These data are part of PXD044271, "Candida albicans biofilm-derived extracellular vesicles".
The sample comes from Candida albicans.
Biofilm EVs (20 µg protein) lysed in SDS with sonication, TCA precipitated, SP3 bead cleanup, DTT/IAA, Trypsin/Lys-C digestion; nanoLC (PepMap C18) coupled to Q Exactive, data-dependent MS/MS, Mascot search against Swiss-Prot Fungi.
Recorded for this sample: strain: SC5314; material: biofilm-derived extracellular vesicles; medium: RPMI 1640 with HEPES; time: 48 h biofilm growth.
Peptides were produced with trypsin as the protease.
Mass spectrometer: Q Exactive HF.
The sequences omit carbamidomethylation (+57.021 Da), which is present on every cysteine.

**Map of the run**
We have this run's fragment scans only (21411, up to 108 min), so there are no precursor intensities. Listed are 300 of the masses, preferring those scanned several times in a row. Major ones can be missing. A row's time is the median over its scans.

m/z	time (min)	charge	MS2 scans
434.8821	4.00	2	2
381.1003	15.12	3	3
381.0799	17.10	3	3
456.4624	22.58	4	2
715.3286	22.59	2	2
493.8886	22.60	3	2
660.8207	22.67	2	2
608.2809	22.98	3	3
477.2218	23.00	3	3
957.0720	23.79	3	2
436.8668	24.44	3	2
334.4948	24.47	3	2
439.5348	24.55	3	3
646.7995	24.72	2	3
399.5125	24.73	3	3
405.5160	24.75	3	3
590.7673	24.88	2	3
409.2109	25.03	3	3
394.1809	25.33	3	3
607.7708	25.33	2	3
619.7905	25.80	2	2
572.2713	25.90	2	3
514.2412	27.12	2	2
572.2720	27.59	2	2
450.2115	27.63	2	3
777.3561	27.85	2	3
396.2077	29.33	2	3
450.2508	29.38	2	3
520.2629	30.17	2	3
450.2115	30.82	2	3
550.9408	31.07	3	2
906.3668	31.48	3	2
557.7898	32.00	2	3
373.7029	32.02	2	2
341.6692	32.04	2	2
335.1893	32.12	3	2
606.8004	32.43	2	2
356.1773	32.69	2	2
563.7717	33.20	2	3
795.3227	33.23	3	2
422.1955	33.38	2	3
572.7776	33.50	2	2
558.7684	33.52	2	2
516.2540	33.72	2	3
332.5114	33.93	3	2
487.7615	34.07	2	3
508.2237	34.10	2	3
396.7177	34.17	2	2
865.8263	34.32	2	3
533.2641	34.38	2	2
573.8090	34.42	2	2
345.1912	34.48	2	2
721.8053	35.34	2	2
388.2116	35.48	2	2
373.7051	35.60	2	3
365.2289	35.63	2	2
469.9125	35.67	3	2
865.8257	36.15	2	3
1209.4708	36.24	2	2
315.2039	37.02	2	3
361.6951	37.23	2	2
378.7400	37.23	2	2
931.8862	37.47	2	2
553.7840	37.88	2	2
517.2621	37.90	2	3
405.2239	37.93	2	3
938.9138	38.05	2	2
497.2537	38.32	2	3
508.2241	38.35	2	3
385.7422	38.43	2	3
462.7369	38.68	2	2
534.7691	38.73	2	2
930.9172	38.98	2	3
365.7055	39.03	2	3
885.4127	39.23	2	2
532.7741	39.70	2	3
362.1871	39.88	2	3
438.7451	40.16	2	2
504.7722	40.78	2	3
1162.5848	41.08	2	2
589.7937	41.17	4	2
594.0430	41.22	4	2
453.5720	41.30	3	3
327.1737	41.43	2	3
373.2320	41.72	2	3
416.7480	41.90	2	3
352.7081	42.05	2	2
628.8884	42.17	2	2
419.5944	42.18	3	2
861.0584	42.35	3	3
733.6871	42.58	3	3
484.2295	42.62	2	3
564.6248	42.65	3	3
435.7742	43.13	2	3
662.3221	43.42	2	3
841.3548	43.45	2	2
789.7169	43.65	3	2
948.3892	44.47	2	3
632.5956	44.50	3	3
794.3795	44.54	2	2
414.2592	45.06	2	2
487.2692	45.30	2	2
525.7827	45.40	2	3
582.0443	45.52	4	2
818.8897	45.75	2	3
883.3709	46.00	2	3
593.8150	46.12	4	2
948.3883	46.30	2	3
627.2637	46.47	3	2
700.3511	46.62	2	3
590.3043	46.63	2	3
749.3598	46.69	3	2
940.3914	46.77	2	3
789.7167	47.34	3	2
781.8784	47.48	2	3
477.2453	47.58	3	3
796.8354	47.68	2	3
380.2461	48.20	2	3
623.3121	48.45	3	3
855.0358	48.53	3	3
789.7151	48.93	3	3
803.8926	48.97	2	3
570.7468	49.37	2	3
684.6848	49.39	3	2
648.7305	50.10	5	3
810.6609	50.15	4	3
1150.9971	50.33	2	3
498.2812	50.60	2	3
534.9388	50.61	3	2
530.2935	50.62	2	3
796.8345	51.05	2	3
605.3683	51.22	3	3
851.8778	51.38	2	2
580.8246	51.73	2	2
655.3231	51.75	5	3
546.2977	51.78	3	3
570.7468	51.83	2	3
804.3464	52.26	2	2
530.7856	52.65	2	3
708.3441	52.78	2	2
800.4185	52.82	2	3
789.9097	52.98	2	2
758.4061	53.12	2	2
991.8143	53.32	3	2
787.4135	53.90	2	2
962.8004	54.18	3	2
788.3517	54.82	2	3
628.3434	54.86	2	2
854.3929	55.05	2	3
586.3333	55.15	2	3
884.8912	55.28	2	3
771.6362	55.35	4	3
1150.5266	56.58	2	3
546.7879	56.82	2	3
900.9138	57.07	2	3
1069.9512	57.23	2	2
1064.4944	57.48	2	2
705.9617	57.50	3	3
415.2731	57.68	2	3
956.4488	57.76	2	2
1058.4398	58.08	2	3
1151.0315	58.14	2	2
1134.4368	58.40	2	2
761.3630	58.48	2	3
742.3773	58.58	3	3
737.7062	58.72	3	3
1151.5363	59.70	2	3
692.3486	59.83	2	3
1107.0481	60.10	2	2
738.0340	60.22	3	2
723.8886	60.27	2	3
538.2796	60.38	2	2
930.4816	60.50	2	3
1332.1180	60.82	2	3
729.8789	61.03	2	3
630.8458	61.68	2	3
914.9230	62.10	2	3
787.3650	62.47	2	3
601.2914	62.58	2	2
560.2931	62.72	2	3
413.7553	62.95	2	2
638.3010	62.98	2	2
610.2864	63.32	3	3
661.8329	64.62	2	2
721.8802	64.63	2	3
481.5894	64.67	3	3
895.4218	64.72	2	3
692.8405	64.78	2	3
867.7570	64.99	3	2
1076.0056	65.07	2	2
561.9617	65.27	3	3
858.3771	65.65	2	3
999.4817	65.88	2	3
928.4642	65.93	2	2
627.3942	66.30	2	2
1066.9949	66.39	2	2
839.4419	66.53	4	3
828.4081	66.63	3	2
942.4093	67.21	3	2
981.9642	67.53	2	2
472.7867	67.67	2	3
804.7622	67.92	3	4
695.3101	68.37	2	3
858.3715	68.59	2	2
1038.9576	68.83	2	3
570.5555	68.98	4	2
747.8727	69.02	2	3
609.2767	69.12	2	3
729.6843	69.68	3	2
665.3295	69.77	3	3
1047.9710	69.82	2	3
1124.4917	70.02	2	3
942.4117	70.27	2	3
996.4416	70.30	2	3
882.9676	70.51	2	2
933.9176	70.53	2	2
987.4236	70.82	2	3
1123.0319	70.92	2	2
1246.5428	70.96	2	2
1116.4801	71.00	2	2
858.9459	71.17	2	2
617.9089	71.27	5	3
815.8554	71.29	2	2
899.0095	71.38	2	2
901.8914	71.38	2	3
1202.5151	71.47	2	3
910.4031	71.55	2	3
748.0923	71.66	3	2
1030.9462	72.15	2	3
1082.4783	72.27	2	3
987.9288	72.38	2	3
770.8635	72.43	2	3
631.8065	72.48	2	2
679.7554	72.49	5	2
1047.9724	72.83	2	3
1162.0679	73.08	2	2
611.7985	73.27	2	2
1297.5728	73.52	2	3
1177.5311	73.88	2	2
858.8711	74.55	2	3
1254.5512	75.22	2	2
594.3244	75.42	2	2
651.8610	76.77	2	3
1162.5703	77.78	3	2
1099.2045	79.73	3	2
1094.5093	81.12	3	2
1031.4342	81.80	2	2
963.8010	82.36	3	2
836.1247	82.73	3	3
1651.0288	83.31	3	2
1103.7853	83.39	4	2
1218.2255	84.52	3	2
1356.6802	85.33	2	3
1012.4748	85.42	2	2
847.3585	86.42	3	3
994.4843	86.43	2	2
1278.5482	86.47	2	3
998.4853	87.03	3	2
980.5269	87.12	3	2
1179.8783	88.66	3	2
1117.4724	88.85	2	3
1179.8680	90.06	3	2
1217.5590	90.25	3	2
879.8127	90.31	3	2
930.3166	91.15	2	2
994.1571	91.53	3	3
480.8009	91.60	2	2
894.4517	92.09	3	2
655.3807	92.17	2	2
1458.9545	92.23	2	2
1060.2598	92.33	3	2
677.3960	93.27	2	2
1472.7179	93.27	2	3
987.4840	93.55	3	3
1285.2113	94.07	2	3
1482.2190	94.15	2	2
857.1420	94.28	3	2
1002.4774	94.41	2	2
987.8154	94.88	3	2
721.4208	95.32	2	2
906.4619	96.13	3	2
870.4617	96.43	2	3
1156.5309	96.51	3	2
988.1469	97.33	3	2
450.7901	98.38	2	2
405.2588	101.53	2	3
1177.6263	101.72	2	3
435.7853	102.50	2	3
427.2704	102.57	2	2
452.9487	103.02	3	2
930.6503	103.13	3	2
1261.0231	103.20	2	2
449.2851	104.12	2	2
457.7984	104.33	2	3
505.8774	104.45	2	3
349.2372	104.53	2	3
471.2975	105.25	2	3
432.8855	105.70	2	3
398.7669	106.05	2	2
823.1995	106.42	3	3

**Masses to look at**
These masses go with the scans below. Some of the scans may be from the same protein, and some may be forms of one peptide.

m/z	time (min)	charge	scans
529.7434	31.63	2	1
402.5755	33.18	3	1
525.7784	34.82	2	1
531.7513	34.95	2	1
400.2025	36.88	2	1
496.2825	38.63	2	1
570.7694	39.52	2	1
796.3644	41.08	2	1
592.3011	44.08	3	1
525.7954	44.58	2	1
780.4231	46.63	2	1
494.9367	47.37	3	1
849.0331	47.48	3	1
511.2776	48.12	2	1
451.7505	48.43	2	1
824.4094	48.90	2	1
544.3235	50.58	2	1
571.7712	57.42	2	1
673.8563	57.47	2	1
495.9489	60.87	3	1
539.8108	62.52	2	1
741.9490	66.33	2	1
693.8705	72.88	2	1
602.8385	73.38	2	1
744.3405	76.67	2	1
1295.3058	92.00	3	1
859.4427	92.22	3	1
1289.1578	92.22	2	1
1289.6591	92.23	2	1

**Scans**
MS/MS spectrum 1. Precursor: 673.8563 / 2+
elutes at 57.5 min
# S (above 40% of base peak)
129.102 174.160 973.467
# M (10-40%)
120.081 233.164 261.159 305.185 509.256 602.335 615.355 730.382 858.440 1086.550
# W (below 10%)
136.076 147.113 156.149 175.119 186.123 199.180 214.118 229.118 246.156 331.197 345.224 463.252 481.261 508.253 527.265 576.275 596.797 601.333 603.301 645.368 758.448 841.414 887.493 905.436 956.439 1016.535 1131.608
Ions assigned: 120.081 [immonium F]; 175.119 [y1]; 186.123 [int(NV-CO)]; 214.118 [int(NV)]; 229.118 [int(ID)]; 233.164 [a2]; 246.156 [y2]; 261.159 [b2]; 345.224 [y3]; 615.355 [y6]; 730.382 [y7]; 841.414 [y8-NH3]; 858.440 [y8]; 956.439 [y9-NH3]; 973.467 [y9]; 1086.550 [y10]
Ranked matches:
#1 FLIDQDGNVVAR | 99%
From: Glutathione peroxidase (GPX2, Q59WW8)

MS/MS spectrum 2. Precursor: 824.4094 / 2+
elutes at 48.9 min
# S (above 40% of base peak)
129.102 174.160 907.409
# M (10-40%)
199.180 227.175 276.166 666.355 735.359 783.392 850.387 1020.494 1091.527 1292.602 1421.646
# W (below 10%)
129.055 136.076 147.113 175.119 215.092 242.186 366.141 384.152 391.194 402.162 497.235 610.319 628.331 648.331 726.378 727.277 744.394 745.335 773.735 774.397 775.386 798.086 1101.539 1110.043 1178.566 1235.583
Ions assigned: 175.119 [y1]; 199.180 [a2]; 227.175 [b2]; 276.166 [y2]; 391.194 [y3]; 610.319 [b7-H2O]; 628.331 [b7]; 648.331 [y6]; 735.359 [y7]; 850.387 [y8]; 907.409 [y9]; 1020.494 [y10]; 1091.527 [y11]; 1178.566 [y12]; 1235.583 [y13]; 1292.602 [y14]; 1421.646 [y15]
Ranked matches:
#1 LLEGGSAIGDSSAVDTR | 99%
From: Aspartokinase (HOM3, A0A1D8PMB8)

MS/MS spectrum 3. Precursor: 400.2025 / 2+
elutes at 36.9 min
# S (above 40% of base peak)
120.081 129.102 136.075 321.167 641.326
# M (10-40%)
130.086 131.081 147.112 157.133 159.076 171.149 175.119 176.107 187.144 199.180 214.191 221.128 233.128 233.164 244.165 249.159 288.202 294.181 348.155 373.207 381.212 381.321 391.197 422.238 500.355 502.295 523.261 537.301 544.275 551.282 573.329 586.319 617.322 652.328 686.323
Ions assigned: 120.081 [immonium F]; 129.102 [y1-H2O]; 130.086 [y1-NH3]; 131.081 [a2]; 136.075 [immonium Y]; 147.112 [y1]; 159.076 [b2]; 294.181 [y2]; 321.167 [y5++]; 348.155 [int(PYS)]; 381.212 [y3]; 391.197 [p-H2O++]; 544.275 [y4]; 641.326 [y5]
Ranked matches:
#1 GTPYSFK | 90%
From: Glutathione peroxidase (GPX2, Q59WW8)

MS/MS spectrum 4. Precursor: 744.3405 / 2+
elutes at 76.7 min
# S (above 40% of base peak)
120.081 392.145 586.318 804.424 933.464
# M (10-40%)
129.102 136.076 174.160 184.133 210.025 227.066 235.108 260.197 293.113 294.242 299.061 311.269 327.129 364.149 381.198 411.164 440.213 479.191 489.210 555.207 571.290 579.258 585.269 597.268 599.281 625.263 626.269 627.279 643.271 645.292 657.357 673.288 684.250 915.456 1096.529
Ions assigned: 120.081 [immonium F]; 129.102 [y1-H2O]; 136.076 [immonium Y]; 227.066 [b2-H2O]; 260.197 [y2]; 293.113 [int(YE)]; 327.129 [int(PND)]; 364.149 [a3]; 392.145 [b3]; 440.213 [int(PNDI)]; 555.207 [b4]; 586.318 [y5]; 657.357 [y6]; 684.250 [b5]; 804.424 [y7]; 915.456 [y8-H2O]; 933.464 [y8]; 1096.529 [y9]
Ranked matches:
#1 [+42.0106]-SDFYEFAPNDIK | 99%
From: Glutathione peroxidase (GPX2, Q59WW8)

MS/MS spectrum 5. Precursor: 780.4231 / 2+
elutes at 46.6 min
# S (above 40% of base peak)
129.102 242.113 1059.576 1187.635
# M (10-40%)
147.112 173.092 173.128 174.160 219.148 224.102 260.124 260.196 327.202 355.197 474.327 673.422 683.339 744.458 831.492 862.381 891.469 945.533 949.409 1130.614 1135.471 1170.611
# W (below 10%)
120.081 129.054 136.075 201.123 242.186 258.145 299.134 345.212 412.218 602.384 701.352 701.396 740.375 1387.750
Ions assigned: 129.102 [y1-H2O]; 147.112 [y1]; 173.092 [b2]; 173.128 [int(SI-CO)]; 201.123 [int(SI)]; 242.113 [b3-H2O]; 242.186 [y2-H2O]; 258.145 [int(SIG)]; 260.124 [b3]; 260.196 [y2]; 355.197 [b4-H2O]; 412.218 [b5-H2O]; 474.327 [y4]; 602.384 [y5]; 673.422 [y6]; 744.458 [y7]; 831.492 [y8]; 945.533 [y9]; 1059.576 [y10]; 1130.614 [y11]; 1170.611 [y12-NH3]; 1187.635 [y12]; 1387.750 [y14]
Ranked matches:
#1 ATSIGANNSAAQTLLK | 99%
From: Proteasome subunit alpha type (PRE9, Q5AEB8)

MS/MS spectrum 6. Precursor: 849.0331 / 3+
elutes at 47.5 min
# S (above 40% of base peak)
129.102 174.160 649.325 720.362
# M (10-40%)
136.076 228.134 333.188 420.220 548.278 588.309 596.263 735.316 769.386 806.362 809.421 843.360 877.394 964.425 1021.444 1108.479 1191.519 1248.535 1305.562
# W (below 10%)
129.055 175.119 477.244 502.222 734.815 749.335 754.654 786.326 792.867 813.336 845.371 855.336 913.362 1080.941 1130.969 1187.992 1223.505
Ions assigned: nothing assigned
Ranked matches: no reliable match

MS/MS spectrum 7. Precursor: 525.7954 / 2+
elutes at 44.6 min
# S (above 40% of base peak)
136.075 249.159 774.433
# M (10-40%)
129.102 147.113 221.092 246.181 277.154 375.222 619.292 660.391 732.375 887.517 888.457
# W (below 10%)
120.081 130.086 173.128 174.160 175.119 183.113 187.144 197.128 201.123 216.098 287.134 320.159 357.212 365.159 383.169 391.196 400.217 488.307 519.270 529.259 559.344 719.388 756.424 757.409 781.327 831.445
Ions assigned: 129.102 [y1-H2O]; 130.086 [y1-NH3]; 136.075 [immonium Y]; 147.113 [y1]; 216.098 [int(NT)]; 246.181 [y2]; 249.159 [a2]; 277.154 [b2]; 287.134 [int(NTA)]; 357.212 [y3-H2O]; 375.222 [y3]; 391.196 [b3]; 400.217 [int(LNTA)]; 488.307 [y4]; 559.344 [y5]; 660.391 [y6]; 756.424 [y7-H2O]; 757.409 [y7-NH3]; 774.433 [y7]; 887.517 [y8]
Ranked matches:
#1 YLNTAIEVK | 99%
From: Uncharacterized protein (CAALFM_CR00310CA, A0A1D8PRQ2)
Likely also present: YGVIEDVEK [z=2] - 221.092 [b2]; 320.159 [b3]; 619.292 [y5]; 732.375 [y6]; 831.445 [y7]

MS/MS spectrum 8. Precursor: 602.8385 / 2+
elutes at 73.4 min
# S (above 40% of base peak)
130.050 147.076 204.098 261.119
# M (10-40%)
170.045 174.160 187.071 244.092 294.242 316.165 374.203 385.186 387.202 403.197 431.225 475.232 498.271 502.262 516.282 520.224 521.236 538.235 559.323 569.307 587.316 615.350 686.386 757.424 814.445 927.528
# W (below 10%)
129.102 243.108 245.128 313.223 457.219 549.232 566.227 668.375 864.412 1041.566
Ions assigned: nothing assigned
Ranked matches: no reliable match

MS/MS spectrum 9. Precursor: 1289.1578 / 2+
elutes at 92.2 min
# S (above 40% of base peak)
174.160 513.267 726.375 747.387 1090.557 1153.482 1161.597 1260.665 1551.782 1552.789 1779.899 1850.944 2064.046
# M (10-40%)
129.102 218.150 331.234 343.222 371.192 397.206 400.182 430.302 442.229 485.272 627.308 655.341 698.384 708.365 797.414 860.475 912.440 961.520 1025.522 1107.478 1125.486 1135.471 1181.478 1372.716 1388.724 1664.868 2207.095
Ions assigned: 129.102 [y1-H2O]; 218.150 [y2]; 331.234 [y3]; 371.192 [b4]; 430.302 [y4]; 442.229 [b5]; 485.272 [a6]; 513.267 [b6]; 627.308 [b8]; 698.384 [a9]; 708.365 [b9-H2O]; 726.375 [b9]; 747.387 [y7]; 797.414 [b10]; 860.475 [y8]; 912.440 [b11]; 961.520 [y9]; 1025.522 [b12]; 1090.557 [y10]; 1161.597 [y11]; 1260.665 [y12]; 1388.724 [y13]; 1551.782 [y14]; 1552.789 [y14 13C]; 1664.868 [y15]; 1779.899 [y16]; 1850.944 [y17]; 2064.046 [y20]
Ranked matches:
#1 AGIEAAGGVADIYQVAETLSDDVLAK with an M+1 precursor | 99%
From: NAD(P)H quinone oxidoreductase PST1 (PST1, A0A1D8PHR5)

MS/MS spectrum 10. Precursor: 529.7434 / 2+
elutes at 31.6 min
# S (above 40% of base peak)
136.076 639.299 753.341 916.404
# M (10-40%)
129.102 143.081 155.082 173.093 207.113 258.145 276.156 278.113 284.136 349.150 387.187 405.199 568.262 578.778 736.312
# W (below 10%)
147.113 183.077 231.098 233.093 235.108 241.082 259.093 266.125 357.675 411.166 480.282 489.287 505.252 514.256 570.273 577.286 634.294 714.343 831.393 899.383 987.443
Ions assigned: 129.102 [y1-H2O]; 136.076 [immonium Y]; 143.081 [b2]; 147.113 [y1]; 207.113 [int(AY-CO)]; 231.098 [int(EE-CO)]; 235.108 [int(AY)]; 241.082 [int(EE-H2O)]; 258.145 [y2-H2O]; 259.093 [int(EE)]; 276.156 [y2]; 278.113 [int(YN)]; 349.150 [int(AYN)]; 387.187 [y3-H2O]; 405.199 [y3]; 568.262 [y4]; 639.299 [y5]; 736.312 [y6-NH3]; 753.341 [y6]; 899.383 [y7-NH3]; 916.404 [y7]; 987.443 [y8]
Ranked matches:
#1 AAYNAYEEK | 99%
From: DUF1014-domain-containing protein (CAALFM_C204490WA, A0A1D8PH93)

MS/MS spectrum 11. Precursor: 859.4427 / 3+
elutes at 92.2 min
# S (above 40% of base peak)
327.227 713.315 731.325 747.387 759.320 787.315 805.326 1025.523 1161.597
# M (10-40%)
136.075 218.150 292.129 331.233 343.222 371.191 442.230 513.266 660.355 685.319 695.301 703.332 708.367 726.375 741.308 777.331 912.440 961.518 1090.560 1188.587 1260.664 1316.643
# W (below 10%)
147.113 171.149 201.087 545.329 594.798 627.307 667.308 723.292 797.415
Ions assigned: 136.075 [immonium Y]; 147.113 [y1]; 201.087 [int(EA)]; 218.150 [y2]; 292.129 [int(YQ)]; 331.233 [y3]; 371.191 [b4]; 442.230 [b5]; 513.266 [b6]; 545.329 [y5]; 627.307 [b8]; 660.355 [y6]; 708.367 [b9-H2O]; 726.375 [b9]; 747.387 [y7]; 797.415 [b10]; 912.440 [b11]; 961.518 [y9]; 1025.523 [b12]; 1090.560 [y10]; 1161.597 [y11]; 1188.587 [b13]; 1260.664 [y12]; 1316.643 [b14]
Ranked matches:
#1 AGIEAAGGVADIYQVAETLSDDVLAK | 99%
From: NAD(P)H quinone oxidoreductase PST1 (PST1, A0A1D8PHR5)

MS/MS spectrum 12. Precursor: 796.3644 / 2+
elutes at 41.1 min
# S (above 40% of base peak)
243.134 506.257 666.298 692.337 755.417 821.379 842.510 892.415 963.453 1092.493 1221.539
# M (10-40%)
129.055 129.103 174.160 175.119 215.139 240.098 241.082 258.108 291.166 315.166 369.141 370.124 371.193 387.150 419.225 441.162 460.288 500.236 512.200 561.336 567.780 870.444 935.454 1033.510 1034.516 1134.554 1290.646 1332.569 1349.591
Ions assigned: 129.103 [y1-H2O]; 215.139 [a2]; 240.098 [int(EQ-H2O)]; 243.134 [b2]; 258.108 [int(EQ)]; 291.166 [y3]; 369.141 [int(EQE-H2O)]; 371.193 [b3]; 387.150 [int(EQE)]; 419.225 [y4]; 500.236 [b4]; 506.257 [y5]; 666.298 [y12-H2O++]; 692.337 [y6]; 821.379 [y7]; 892.415 [y8]; 963.453 [y9]; 1092.493 [y10]; 1221.539 [y11]; 1332.569 [y12-NH3]; 1349.591 [y12]
Ranked matches:
#1 LEQEEAAEWSQGSK | 99%
From: DUF1014-domain-containing protein (CAALFM_C204490WA, A0A1D8PH93)

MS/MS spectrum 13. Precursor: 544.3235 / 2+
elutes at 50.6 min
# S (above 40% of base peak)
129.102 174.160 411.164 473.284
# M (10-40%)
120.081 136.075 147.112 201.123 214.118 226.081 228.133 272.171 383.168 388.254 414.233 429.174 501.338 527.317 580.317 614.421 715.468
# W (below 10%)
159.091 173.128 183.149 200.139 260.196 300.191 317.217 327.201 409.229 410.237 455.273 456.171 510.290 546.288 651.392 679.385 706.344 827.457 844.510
Ions assigned: nothing assigned
Ranked matches: not identified

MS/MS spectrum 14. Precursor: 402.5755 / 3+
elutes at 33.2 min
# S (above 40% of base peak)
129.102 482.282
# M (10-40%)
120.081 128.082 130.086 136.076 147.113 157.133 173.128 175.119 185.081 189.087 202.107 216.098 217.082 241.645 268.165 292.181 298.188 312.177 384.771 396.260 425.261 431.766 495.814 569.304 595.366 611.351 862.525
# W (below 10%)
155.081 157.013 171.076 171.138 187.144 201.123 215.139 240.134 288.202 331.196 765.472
Ions assigned: 155.081 [int(PG)]; 175.119 [y1]; 216.098 [b2]; 241.645 [y4++]; 268.165 [int(PGL)]; 298.188 [y5++]; 312.177 [y2]; 396.260 [int(KPGL)]; 425.261 [y3]; 431.766 [y8++]; 482.282 [y4]; 495.814 [y9++]; 595.366 [y5]; 611.351 [b6]; 765.472 [y7]; 862.525 [y8]
Ranked matches:
#1 SQKPGLLGLHR | 99%
From: Glutathione peroxidase (GPX2, Q59WW8)

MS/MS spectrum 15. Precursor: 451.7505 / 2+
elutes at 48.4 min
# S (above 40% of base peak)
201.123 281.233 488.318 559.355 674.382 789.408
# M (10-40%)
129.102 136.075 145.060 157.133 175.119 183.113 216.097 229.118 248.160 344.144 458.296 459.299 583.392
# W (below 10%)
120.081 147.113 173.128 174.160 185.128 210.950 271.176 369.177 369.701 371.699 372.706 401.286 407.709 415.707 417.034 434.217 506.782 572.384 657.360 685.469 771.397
Ions assigned: 175.119 [y1]; 201.123 [a2]; 229.118 [b2]; 271.176 [y2-NH3]; 344.144 [b3]; 401.286 [y3]; 488.318 [y4]; 559.355 [y5]; 657.360 [y6-NH3]; 674.382 [y6]; 771.397 [y7-H2O]; 789.408 [y7]
Ranked matches:
#1 LDDASLLR | 99%
From: SEC14 cytosolic factor (SEC14, P46250)

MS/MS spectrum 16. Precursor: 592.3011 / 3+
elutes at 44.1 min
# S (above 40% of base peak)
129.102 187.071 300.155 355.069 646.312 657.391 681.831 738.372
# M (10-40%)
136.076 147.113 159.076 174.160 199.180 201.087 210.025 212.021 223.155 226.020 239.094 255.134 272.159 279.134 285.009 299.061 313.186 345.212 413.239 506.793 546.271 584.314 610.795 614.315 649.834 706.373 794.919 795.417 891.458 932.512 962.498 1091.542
Ions assigned: 129.102 [y1-H2O]; 147.113 [y1]; 159.076 [a2]; 187.071 [b2]; 201.087 [int(AE)]; 272.159 [a3]; 300.155 [b3]; 313.186 [int(PSK)]; 345.212 [y3]; 413.239 [b4]; 546.271 [y10++]; 610.795 [y11++]; 614.315 [y12-CH4SO++]; 646.312 [y12++]; 649.834 [y13-CH4SO++]; 657.391 [y6]; 681.831 [y13++]; 706.373 [y14-CH4SO++]; 738.372 [y14++]; 794.919 [y15++]; 795.417 [y15++ 13C]; 891.458 [y8]; 962.498 [y9]; 1091.542 [y10]
Ranked matches:
#1 DALLAAEEASM[+15.9949]PSKPTK | 99%
From: DUF1014-domain-containing protein (CAALFM_C204490WA, A0A1D8PH93)

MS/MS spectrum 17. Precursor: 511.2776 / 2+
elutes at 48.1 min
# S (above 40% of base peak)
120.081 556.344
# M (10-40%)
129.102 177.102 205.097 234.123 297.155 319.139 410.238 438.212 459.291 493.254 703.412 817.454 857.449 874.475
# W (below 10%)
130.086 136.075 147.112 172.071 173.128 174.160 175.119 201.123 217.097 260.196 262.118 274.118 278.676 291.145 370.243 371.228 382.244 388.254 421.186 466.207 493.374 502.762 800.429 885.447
Ions assigned: 120.081 [immonium F]; 129.102 [y1-H2O]; 130.086 [y1-NH3]; 147.112 [y1]; 172.071 [int(GN)]; 177.102 [a2]; 205.097 [b2]; 234.123 [int(NF-CO)]; 260.196 [y2]; 262.118 [int(NF)]; 278.676 [y5++]; 291.145 [a3]; 297.155 [int(PAQ)]; 319.139 [b3]; 370.243 [y3-H2O]; 371.228 [y3-NH3]; 388.254 [y3]; 410.238 [int(PAQI)]; 438.212 [a4]; 459.291 [y4]; 466.207 [b4]; 502.762 [p-NH3++]; 556.344 [y5]; 703.412 [y6]; 800.429 [y7-NH3]; 817.454 [y7]; 857.449 [y8-NH3]; 874.475 [y8]
Ranked matches:
#1 FGNFPAQIK | 99%
From: NAD(P)H quinone oxidoreductase PST1 (PST1, A0A1D8PHR5)

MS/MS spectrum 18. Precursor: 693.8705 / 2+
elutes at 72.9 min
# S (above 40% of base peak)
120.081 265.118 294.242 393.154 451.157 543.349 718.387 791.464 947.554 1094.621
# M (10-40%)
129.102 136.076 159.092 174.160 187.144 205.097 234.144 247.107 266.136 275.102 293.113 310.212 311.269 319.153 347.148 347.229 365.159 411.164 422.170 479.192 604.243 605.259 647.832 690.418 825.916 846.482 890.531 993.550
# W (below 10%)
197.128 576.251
Ions assigned: 120.081 [immonium F]; 129.102 [y1-H2O]; 136.076 [immonium Y]; 197.128 [int(PV)]; 205.097 [int(FG)]; 234.144 [y2]; 265.118 [a2]; 275.102 [b2-H2O]; 293.113 [b2]; 310.212 [int(PVL)]; 347.229 [y3]; 422.170 [b3-H2O]; 479.192 [b4-H2O]; 543.349 [y5]; 690.418 [y6]; 791.464 [y7]; 890.531 [y8]; 947.554 [y9]; 1094.621 [y10]
Ranked matches:
#1 EYFGVTFPVLSK | 99%
From: Glutathione peroxidase (GPX2, Q59WW8)

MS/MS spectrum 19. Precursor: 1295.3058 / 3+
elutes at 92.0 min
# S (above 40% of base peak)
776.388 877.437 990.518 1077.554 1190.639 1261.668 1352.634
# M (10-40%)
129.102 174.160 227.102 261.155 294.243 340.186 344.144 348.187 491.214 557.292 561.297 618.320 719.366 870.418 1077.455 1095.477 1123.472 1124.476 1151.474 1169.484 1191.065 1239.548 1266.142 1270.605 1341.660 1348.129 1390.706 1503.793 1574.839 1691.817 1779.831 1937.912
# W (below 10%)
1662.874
Ions assigned: 129.102 [y1-H2O]; 227.102 [int(PE)]; 261.155 [y2]; 340.186 [int(IPE)]; 344.144 [b3]; 348.187 [y3]; 491.214 [b4]; 561.297 [y6]; 618.320 [y7]; 719.366 [y8]; 776.388 [y9]; 877.437 [y10]; 990.518 [y11]; 1077.554 [y12]; 1190.639 [y13]; 1239.548 [b10]; 1261.668 [y14]; 1266.142 [y27++]; 1352.634 [b11]; 1390.706 [y15]; 1503.793 [y16]; 1574.839 [y17]; 1691.817 [b14]
Ranked matches:
#1 IDDFLDYNKDIPELSASGLDSALEALSLTGTGGGVSNK with an M+1 precursor | 80%
From: DUF1014-domain-containing protein (CAALFM_C204490WA, A0A1D8PH93), if the peptide is right

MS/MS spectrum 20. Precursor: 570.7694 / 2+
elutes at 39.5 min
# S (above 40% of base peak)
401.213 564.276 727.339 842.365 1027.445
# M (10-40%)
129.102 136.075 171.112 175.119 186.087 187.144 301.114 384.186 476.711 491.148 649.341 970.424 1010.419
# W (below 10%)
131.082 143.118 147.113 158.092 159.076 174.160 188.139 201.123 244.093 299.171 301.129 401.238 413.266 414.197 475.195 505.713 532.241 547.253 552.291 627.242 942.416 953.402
Ions assigned: 136.075 [immonium Y]; 143.118 [a2]; 158.092 [y1-NH3]; 171.112 [b2]; 175.119 [y1]; 186.087 [int(GQ)]; 244.093 [int(QD)]; 299.171 [b3]; 301.114 [int(GQD)]; 384.186 [y3-NH3]; 401.213 [y3]; 414.197 [b4]; 476.711 [y7-H2O++]; 505.713 [y8-NH3++]; 547.253 [y4-NH3]; 564.276 [y4]; 727.339 [y5]; 842.365 [y6]; 953.402 [y7-NH3]; 970.424 [y7]; 1010.419 [y8-NH3]; 1027.445 [y8]
Ranked matches:
#1 IGQDYYPER | 99%
From: SEC14 cytosolic factor (SEC14, P46250)

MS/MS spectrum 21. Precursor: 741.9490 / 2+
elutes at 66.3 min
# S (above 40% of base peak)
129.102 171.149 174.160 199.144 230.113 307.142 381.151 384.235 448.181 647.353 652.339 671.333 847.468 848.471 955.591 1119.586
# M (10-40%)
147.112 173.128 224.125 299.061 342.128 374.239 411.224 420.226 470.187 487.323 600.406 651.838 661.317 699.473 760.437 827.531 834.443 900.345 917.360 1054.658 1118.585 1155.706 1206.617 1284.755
Ions assigned: 129.102 [y1-H2O]; 147.112 [y1]; 171.149 [a2]; 199.144 [b2]; 374.239 [y3]; 411.224 [b4-H2O]; 487.323 [y4]; 600.406 [y5]; 699.473 [y6]; 827.531 [y7]; 955.591 [y8]; 1054.658 [y9]; 1155.706 [y10]; 1284.755 [y11]
Ranked matches:
#1 VVETVQQVLINLK | 99%
From: Uncharacterized protein (CAALFM_CR00310CA, A0A1D8PRQ2)

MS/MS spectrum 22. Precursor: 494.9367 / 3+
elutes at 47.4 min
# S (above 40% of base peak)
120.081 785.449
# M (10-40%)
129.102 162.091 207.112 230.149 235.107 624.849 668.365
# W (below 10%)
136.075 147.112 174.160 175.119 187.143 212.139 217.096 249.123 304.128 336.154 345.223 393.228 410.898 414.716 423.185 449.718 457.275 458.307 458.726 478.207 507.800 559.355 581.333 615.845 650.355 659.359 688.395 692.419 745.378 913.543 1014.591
Ions assigned: 120.081 [immonium F]; 175.119 [y1]; 207.112 [a2]; 212.139 [int(TK-H2O)]; 217.096 [b2-H2O]; 230.149 [int(TK)]; 235.107 [b2]; 249.123 [int(FT)]; 304.128 [b3-H2O]; 336.154 [int(SFT)]; 345.223 [y3]; 393.228 [y7++]; 423.185 [int(SSFT)]; 457.275 [y8++]; 458.307 [y4]; 507.800 [y9++]; 559.355 [y5]; 581.333 [y10++]; 615.845 [y11-H2O++]; 624.849 [y11++]; 659.359 [y12-H2O++]; 668.365 [y12++]; 688.395 [y6]; 785.449 [y7]; 913.543 [y8]; 1014.591 [y9]
Ranked matches:
#1 FSSFTKPETIGLR | 99%
From: Glutathione peroxidase (GPX2, Q59WW8)

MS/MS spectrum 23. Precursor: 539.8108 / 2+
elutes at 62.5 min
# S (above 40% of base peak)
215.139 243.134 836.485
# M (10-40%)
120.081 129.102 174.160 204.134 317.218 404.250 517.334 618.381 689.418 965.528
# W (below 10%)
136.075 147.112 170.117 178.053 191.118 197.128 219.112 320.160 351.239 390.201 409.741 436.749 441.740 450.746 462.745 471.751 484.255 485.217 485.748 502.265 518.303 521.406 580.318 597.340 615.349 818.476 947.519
Ions assigned: 120.081 [immonium F]; 129.102 [y1-H2O]; 147.112 [y1]; 191.118 [int(FA-CO)]; 204.134 [y2]; 215.139 [a2]; 219.112 [int(FA)]; 243.134 [b2]; 317.218 [y3]; 320.160 [int(FAT)]; 390.201 [b3]; 404.250 [y4]; 409.741 [y8-H2O++]; 517.334 [y5]; 618.381 [y6]; 689.418 [y7]; 818.476 [y8-H2O]; 836.485 [y8]; 947.519 [y9-H2O]; 965.528 [y9]
Ranked matches:
#1 LEFATLSLGK | 99%
From: Proteasome subunit alpha type (PRE9, Q5AEB8)

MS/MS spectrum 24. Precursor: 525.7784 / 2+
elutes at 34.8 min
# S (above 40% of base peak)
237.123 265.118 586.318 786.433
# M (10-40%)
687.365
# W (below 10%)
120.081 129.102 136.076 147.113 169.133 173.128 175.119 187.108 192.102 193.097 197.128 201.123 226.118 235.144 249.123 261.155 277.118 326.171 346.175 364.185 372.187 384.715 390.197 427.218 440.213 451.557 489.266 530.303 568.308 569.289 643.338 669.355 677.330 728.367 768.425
Ions assigned: 129.102 [y1-H2O]; 136.076 [immonium Y]; 147.113 [y1]; 169.133 [int(PV-CO)]; 173.128 [int(VT-CO)]; 197.128 [int(PV)]; 201.123 [int(VT)]; 237.123 [a2]; 261.155 [y2]; 265.118 [b2]; 326.171 [int(PVE)]; 346.175 [b3-H2O]; 364.185 [b3]; 372.187 [y3-H2O]; 384.715 [y7-H2O++]; 390.197 [y3]; 427.218 [int(TPVE)]; 440.213 [int(PVEN)]; 489.266 [y4]; 568.308 [y5-H2O]; 569.289 [y5-NH3]; 586.318 [y5]; 643.338 [b6-H2O]; 669.355 [y6-H2O]; 687.365 [y6]; 768.425 [y7-H2O]; 786.433 [y7]
Ranked matches:
#1 TYVTPVENK | 99%
From: Uncharacterized protein (CAALFM_CR00310CA, A0A1D8PRQ2)

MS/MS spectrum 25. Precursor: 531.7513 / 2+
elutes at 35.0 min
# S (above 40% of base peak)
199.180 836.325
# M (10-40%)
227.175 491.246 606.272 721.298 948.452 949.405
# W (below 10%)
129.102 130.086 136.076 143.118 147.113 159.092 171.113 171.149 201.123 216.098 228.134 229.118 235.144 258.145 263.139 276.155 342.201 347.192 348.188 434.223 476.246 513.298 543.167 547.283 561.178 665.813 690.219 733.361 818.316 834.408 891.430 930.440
Ions assigned: 129.102 [y1-H2O]; 130.086 [y1-NH3]; 147.113 [y1]; 199.180 [a2]; 201.123 [int(LD-CO)]; 216.098 [int(GSA)]; 227.175 [b2]; 229.118 [int(LD)]; 258.145 [y2-H2O]; 276.155 [y2]; 342.201 [b3]; 347.192 [y3]; 434.223 [y4]; 491.246 [y5]; 606.272 [y6]; 721.298 [y7]; 818.316 [y8-H2O]; 836.325 [y8]; 949.405 [y9]
Ranked matches:
#1 LLDDDGSAEK | 99%
From: Proteasome subunit alpha type (PRE9, Q5AEB8)
Likely also present: LGGTWAQSNK [z=2] - 171.113 [b2]; 228.134 [b3]; 348.188 [y3]; 476.246 [y4]; 547.283 [y5]; 733.361 [y6]; 834.408 [y7]; 891.430 [y8]; 948.452 [y9]

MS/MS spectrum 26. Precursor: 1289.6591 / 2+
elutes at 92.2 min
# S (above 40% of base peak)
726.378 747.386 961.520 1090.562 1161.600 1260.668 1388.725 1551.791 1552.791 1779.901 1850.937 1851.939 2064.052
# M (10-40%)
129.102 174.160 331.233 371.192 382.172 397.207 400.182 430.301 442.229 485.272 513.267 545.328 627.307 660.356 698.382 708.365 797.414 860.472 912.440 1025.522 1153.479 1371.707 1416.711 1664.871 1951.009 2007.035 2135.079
Ions assigned: 129.102 [y1-H2O]; 331.233 [y3]; 371.192 [b4]; 430.301 [y4]; 442.229 [b5]; 485.272 [a6]; 513.267 [b6]; 545.328 [y5]; 627.307 [b8]; 660.356 [y6]; 698.382 [a9]; 708.365 [b9-H2O]; 726.378 [b9]; 747.386 [y7]; 797.414 [b10]; 860.472 [y8]; 912.440 [b11]; 961.520 [y9]; 1025.522 [b12]; 1090.562 [y10]; 1161.600 [y11]; 1260.668 [y12]; 1371.707 [y13-NH3]; 1388.725 [y13]; 1551.791 [y14]; 1552.791 [y14 13C]; 1664.871 [y15]; 1779.901 [y16]; 1850.937 [y17]; 1851.939 [y17 13C]; 2007.035 [y19]; 2064.052 [y20]; 2135.079 [y21]
Ranked matches:
#1 AGIEAAGGVADIYQVAETLSDDVLAK with an M+2 precursor | 99%
From: NAD(P)H quinone oxidoreductase PST1 (PST1, A0A1D8PHR5)

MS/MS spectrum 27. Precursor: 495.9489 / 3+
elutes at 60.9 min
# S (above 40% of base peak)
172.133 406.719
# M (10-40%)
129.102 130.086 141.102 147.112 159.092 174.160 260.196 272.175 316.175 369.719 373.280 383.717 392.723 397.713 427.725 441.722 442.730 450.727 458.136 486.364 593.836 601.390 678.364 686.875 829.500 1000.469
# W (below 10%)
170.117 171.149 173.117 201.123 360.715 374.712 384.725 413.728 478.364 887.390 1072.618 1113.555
Ions assigned: 129.102 [y1-H2O]; 130.086 [y1-NH3]; 147.112 [y1]; 159.092 [immonium W]; 260.196 [y2]; 272.175 [a2]; 373.280 [y3]; 486.364 [y4]; 593.836 [y10++]; 601.390 [y5]; 678.364 [y11-NH3++]; 686.875 [y11++]; 829.500 [y7]; 1000.469 [b8]; 1072.618 [y9]; 1113.555 [b9]
Ranked matches:
#1 IWNDKDIDILIK | 99%
From: Proteasome subunit alpha type (PRE9, Q5AEB8)

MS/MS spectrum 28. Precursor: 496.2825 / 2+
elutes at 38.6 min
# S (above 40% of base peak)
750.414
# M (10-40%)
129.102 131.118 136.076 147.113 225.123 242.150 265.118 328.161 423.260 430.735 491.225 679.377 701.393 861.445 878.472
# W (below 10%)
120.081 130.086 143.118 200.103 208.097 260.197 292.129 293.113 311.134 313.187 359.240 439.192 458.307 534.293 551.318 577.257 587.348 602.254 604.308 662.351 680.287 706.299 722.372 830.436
Ions assigned: 129.102 [y1-H2O]; 130.086 [y1-NH3]; 136.076 [immonium Y]; 147.113 [y1]; 200.103 [int(QA)]; 225.123 [b2-NH3]; 242.150 [b2]; 260.197 [y2]; 292.129 [int(QY)]; 313.187 [b3]; 328.161 [int(QAQ)]; 423.260 [y3]; 491.225 [int(AQQY)]; 534.293 [y4-NH3]; 551.318 [y4]; 662.351 [y5-NH3]; 679.377 [y5]; 750.414 [y6]; 861.445 [y7-NH3]; 878.472 [y7]
Ranked matches:
#1 IQAQQYLK | 99%
From: Proteasome subunit alpha type (PRE9, Q5AEB8)

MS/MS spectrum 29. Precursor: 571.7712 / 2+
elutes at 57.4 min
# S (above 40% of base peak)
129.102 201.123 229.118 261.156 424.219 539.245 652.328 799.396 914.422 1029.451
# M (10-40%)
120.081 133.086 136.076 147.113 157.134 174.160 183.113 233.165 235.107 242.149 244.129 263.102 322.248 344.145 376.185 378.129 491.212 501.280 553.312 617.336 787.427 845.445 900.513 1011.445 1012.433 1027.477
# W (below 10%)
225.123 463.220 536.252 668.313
Ions assigned: 120.081 [immonium F]; 129.102 [y1-H2O]; 136.076 [immonium Y]; 147.113 [y1]; 201.123 [a2]; 229.118 [b2]; 235.107 [int(DF-CO)]; 244.129 [y2-NH3]; 261.156 [y2]; 263.102 [int(DF)]; 344.145 [b3]; 376.185 [int(DFL)]; 378.129 [int(DDF)]; 424.219 [y3]; 463.220 [a4]; 491.212 [b4]; 539.245 [y4]; 652.328 [y5]; 799.396 [y6]; 914.422 [y7]; 1011.445 [y8-H2O]; 1012.433 [y8-NH3]; 1029.451 [y8]
Ranked matches:
#1 IDDFLDYNK | 99%
From: DUF1014-domain-containing protein (CAALFM_C204490WA, A0A1D8PH93)

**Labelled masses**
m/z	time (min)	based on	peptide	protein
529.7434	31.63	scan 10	AAYNAYEEK	DUF1014-domain-containing protein (A0A1D8PH93)
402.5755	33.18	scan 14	SQKPGLLGLHR	GPX2
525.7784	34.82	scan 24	TYVTPVENK	Uncharacterized protein (A0A1D8PRQ2)
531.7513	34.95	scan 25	LLDDDGSAEK	PRE9
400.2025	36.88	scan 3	GTPYSFK	GPX2
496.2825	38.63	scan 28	IQAQQYLK	PRE9
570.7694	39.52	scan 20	IGQDYYPER	SEC14
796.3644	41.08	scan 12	LEQEEAAEWSQGSK	DUF1014-domain-containing protein (A0A1D8PH93)
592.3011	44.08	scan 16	DALLAAEEASM[+15.9949]PSKPTK	DUF1014-domain-containing protein (A0A1D8PH93)
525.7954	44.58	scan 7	YLNTAIEVK	Uncharacterized protein (A0A1D8PRQ2)
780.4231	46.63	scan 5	ATSIGANNSAAQTLLK	PRE9
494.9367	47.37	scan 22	FSSFTKPETIGLR	GPX2
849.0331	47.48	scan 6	unassigned	-
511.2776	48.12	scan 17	FGNFPAQIK	PST1
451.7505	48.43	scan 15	LDDASLLR	SEC14
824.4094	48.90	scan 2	LLEGGSAIGDSSAVDTR	HOM3
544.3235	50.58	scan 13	unassigned	-
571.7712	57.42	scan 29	IDDFLDYNK	DUF1014-domain-containing protein (A0A1D8PH93)
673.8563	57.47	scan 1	FLIDQDGNVVAR	GPX2
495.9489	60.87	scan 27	IWNDKDIDILIK	PRE9
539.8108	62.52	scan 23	LEFATLSLGK	PRE9
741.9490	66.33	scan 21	VVETVQQVLINLK	Uncharacterized protein (A0A1D8PRQ2)
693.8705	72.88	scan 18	EYFGVTFPVLSK	GPX2
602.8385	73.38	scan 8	unassigned	-
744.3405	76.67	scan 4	[+42.0106]-SDFYEFAPNDIK	GPX2
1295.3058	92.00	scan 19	IDDFLDYNKDIPELSASGLDSALEALSLTGTGGGVSNK with an M+1 precursor (uncertain)	DUF1014-domain-containing protein (A0A1D8PH93), if the peptide is right
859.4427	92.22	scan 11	AGIEAAGGVADIYQVAETLSDDVLAK	PST1
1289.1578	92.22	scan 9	AGIEAAGGVADIYQVAETLSDDVLAK with an M+1 precursor	PST1
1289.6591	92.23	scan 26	AGIEAAGGVADIYQVAETLSDDVLAK with an M+2 precursor	PST1

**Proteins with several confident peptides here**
- Scans 1, 3, 4, 14, 18 and 22: 6 peptides of Glutathione peroxidase (GPX2, Q59WW8). These scans cover residues 2-20, 84-95, 112-122 and 130-154 of its 163 residues.
- Scans 5, 23, 25, 27 and 28: 5 peptides of Proteasome subunit alpha type (PRE9, Q5AEB8). These scans cover residues 55-64, 92-99, 161-176, 210-219 and 227-238 of its 251 residues.
- Scans 7, 21 and 24: 3 peptides of Uncharacterized protein (CAALFM_CR00310CA, A0A1D8PRQ2). These scans cover residues 106-114, 122-130 and 140-152 of its 258 residues.
- Scans 9, 11, 17 and 26: 2 peptides of NAD(P)H quinone oxidoreductase PST1 (PST1, A0A1D8PHR5). These scans cover residues 26-51 and 82-90 of its 198 residues.
- Scans 10, 12, 16 and 29: 4 peptides of DUF1014-domain-containing protein (CAALFM_C204490WA, A0A1D8PH93). These scans cover residues 34-47, 71-87, 104-112 and 153-161 of its 225 residues. Scan 19 may belong here too.
- Scans 15 and 20: 2 peptides of SEC14 cytosolic factor (SEC14, P46250). These scans cover residues 53-60 and 200-208 of its 301 residues.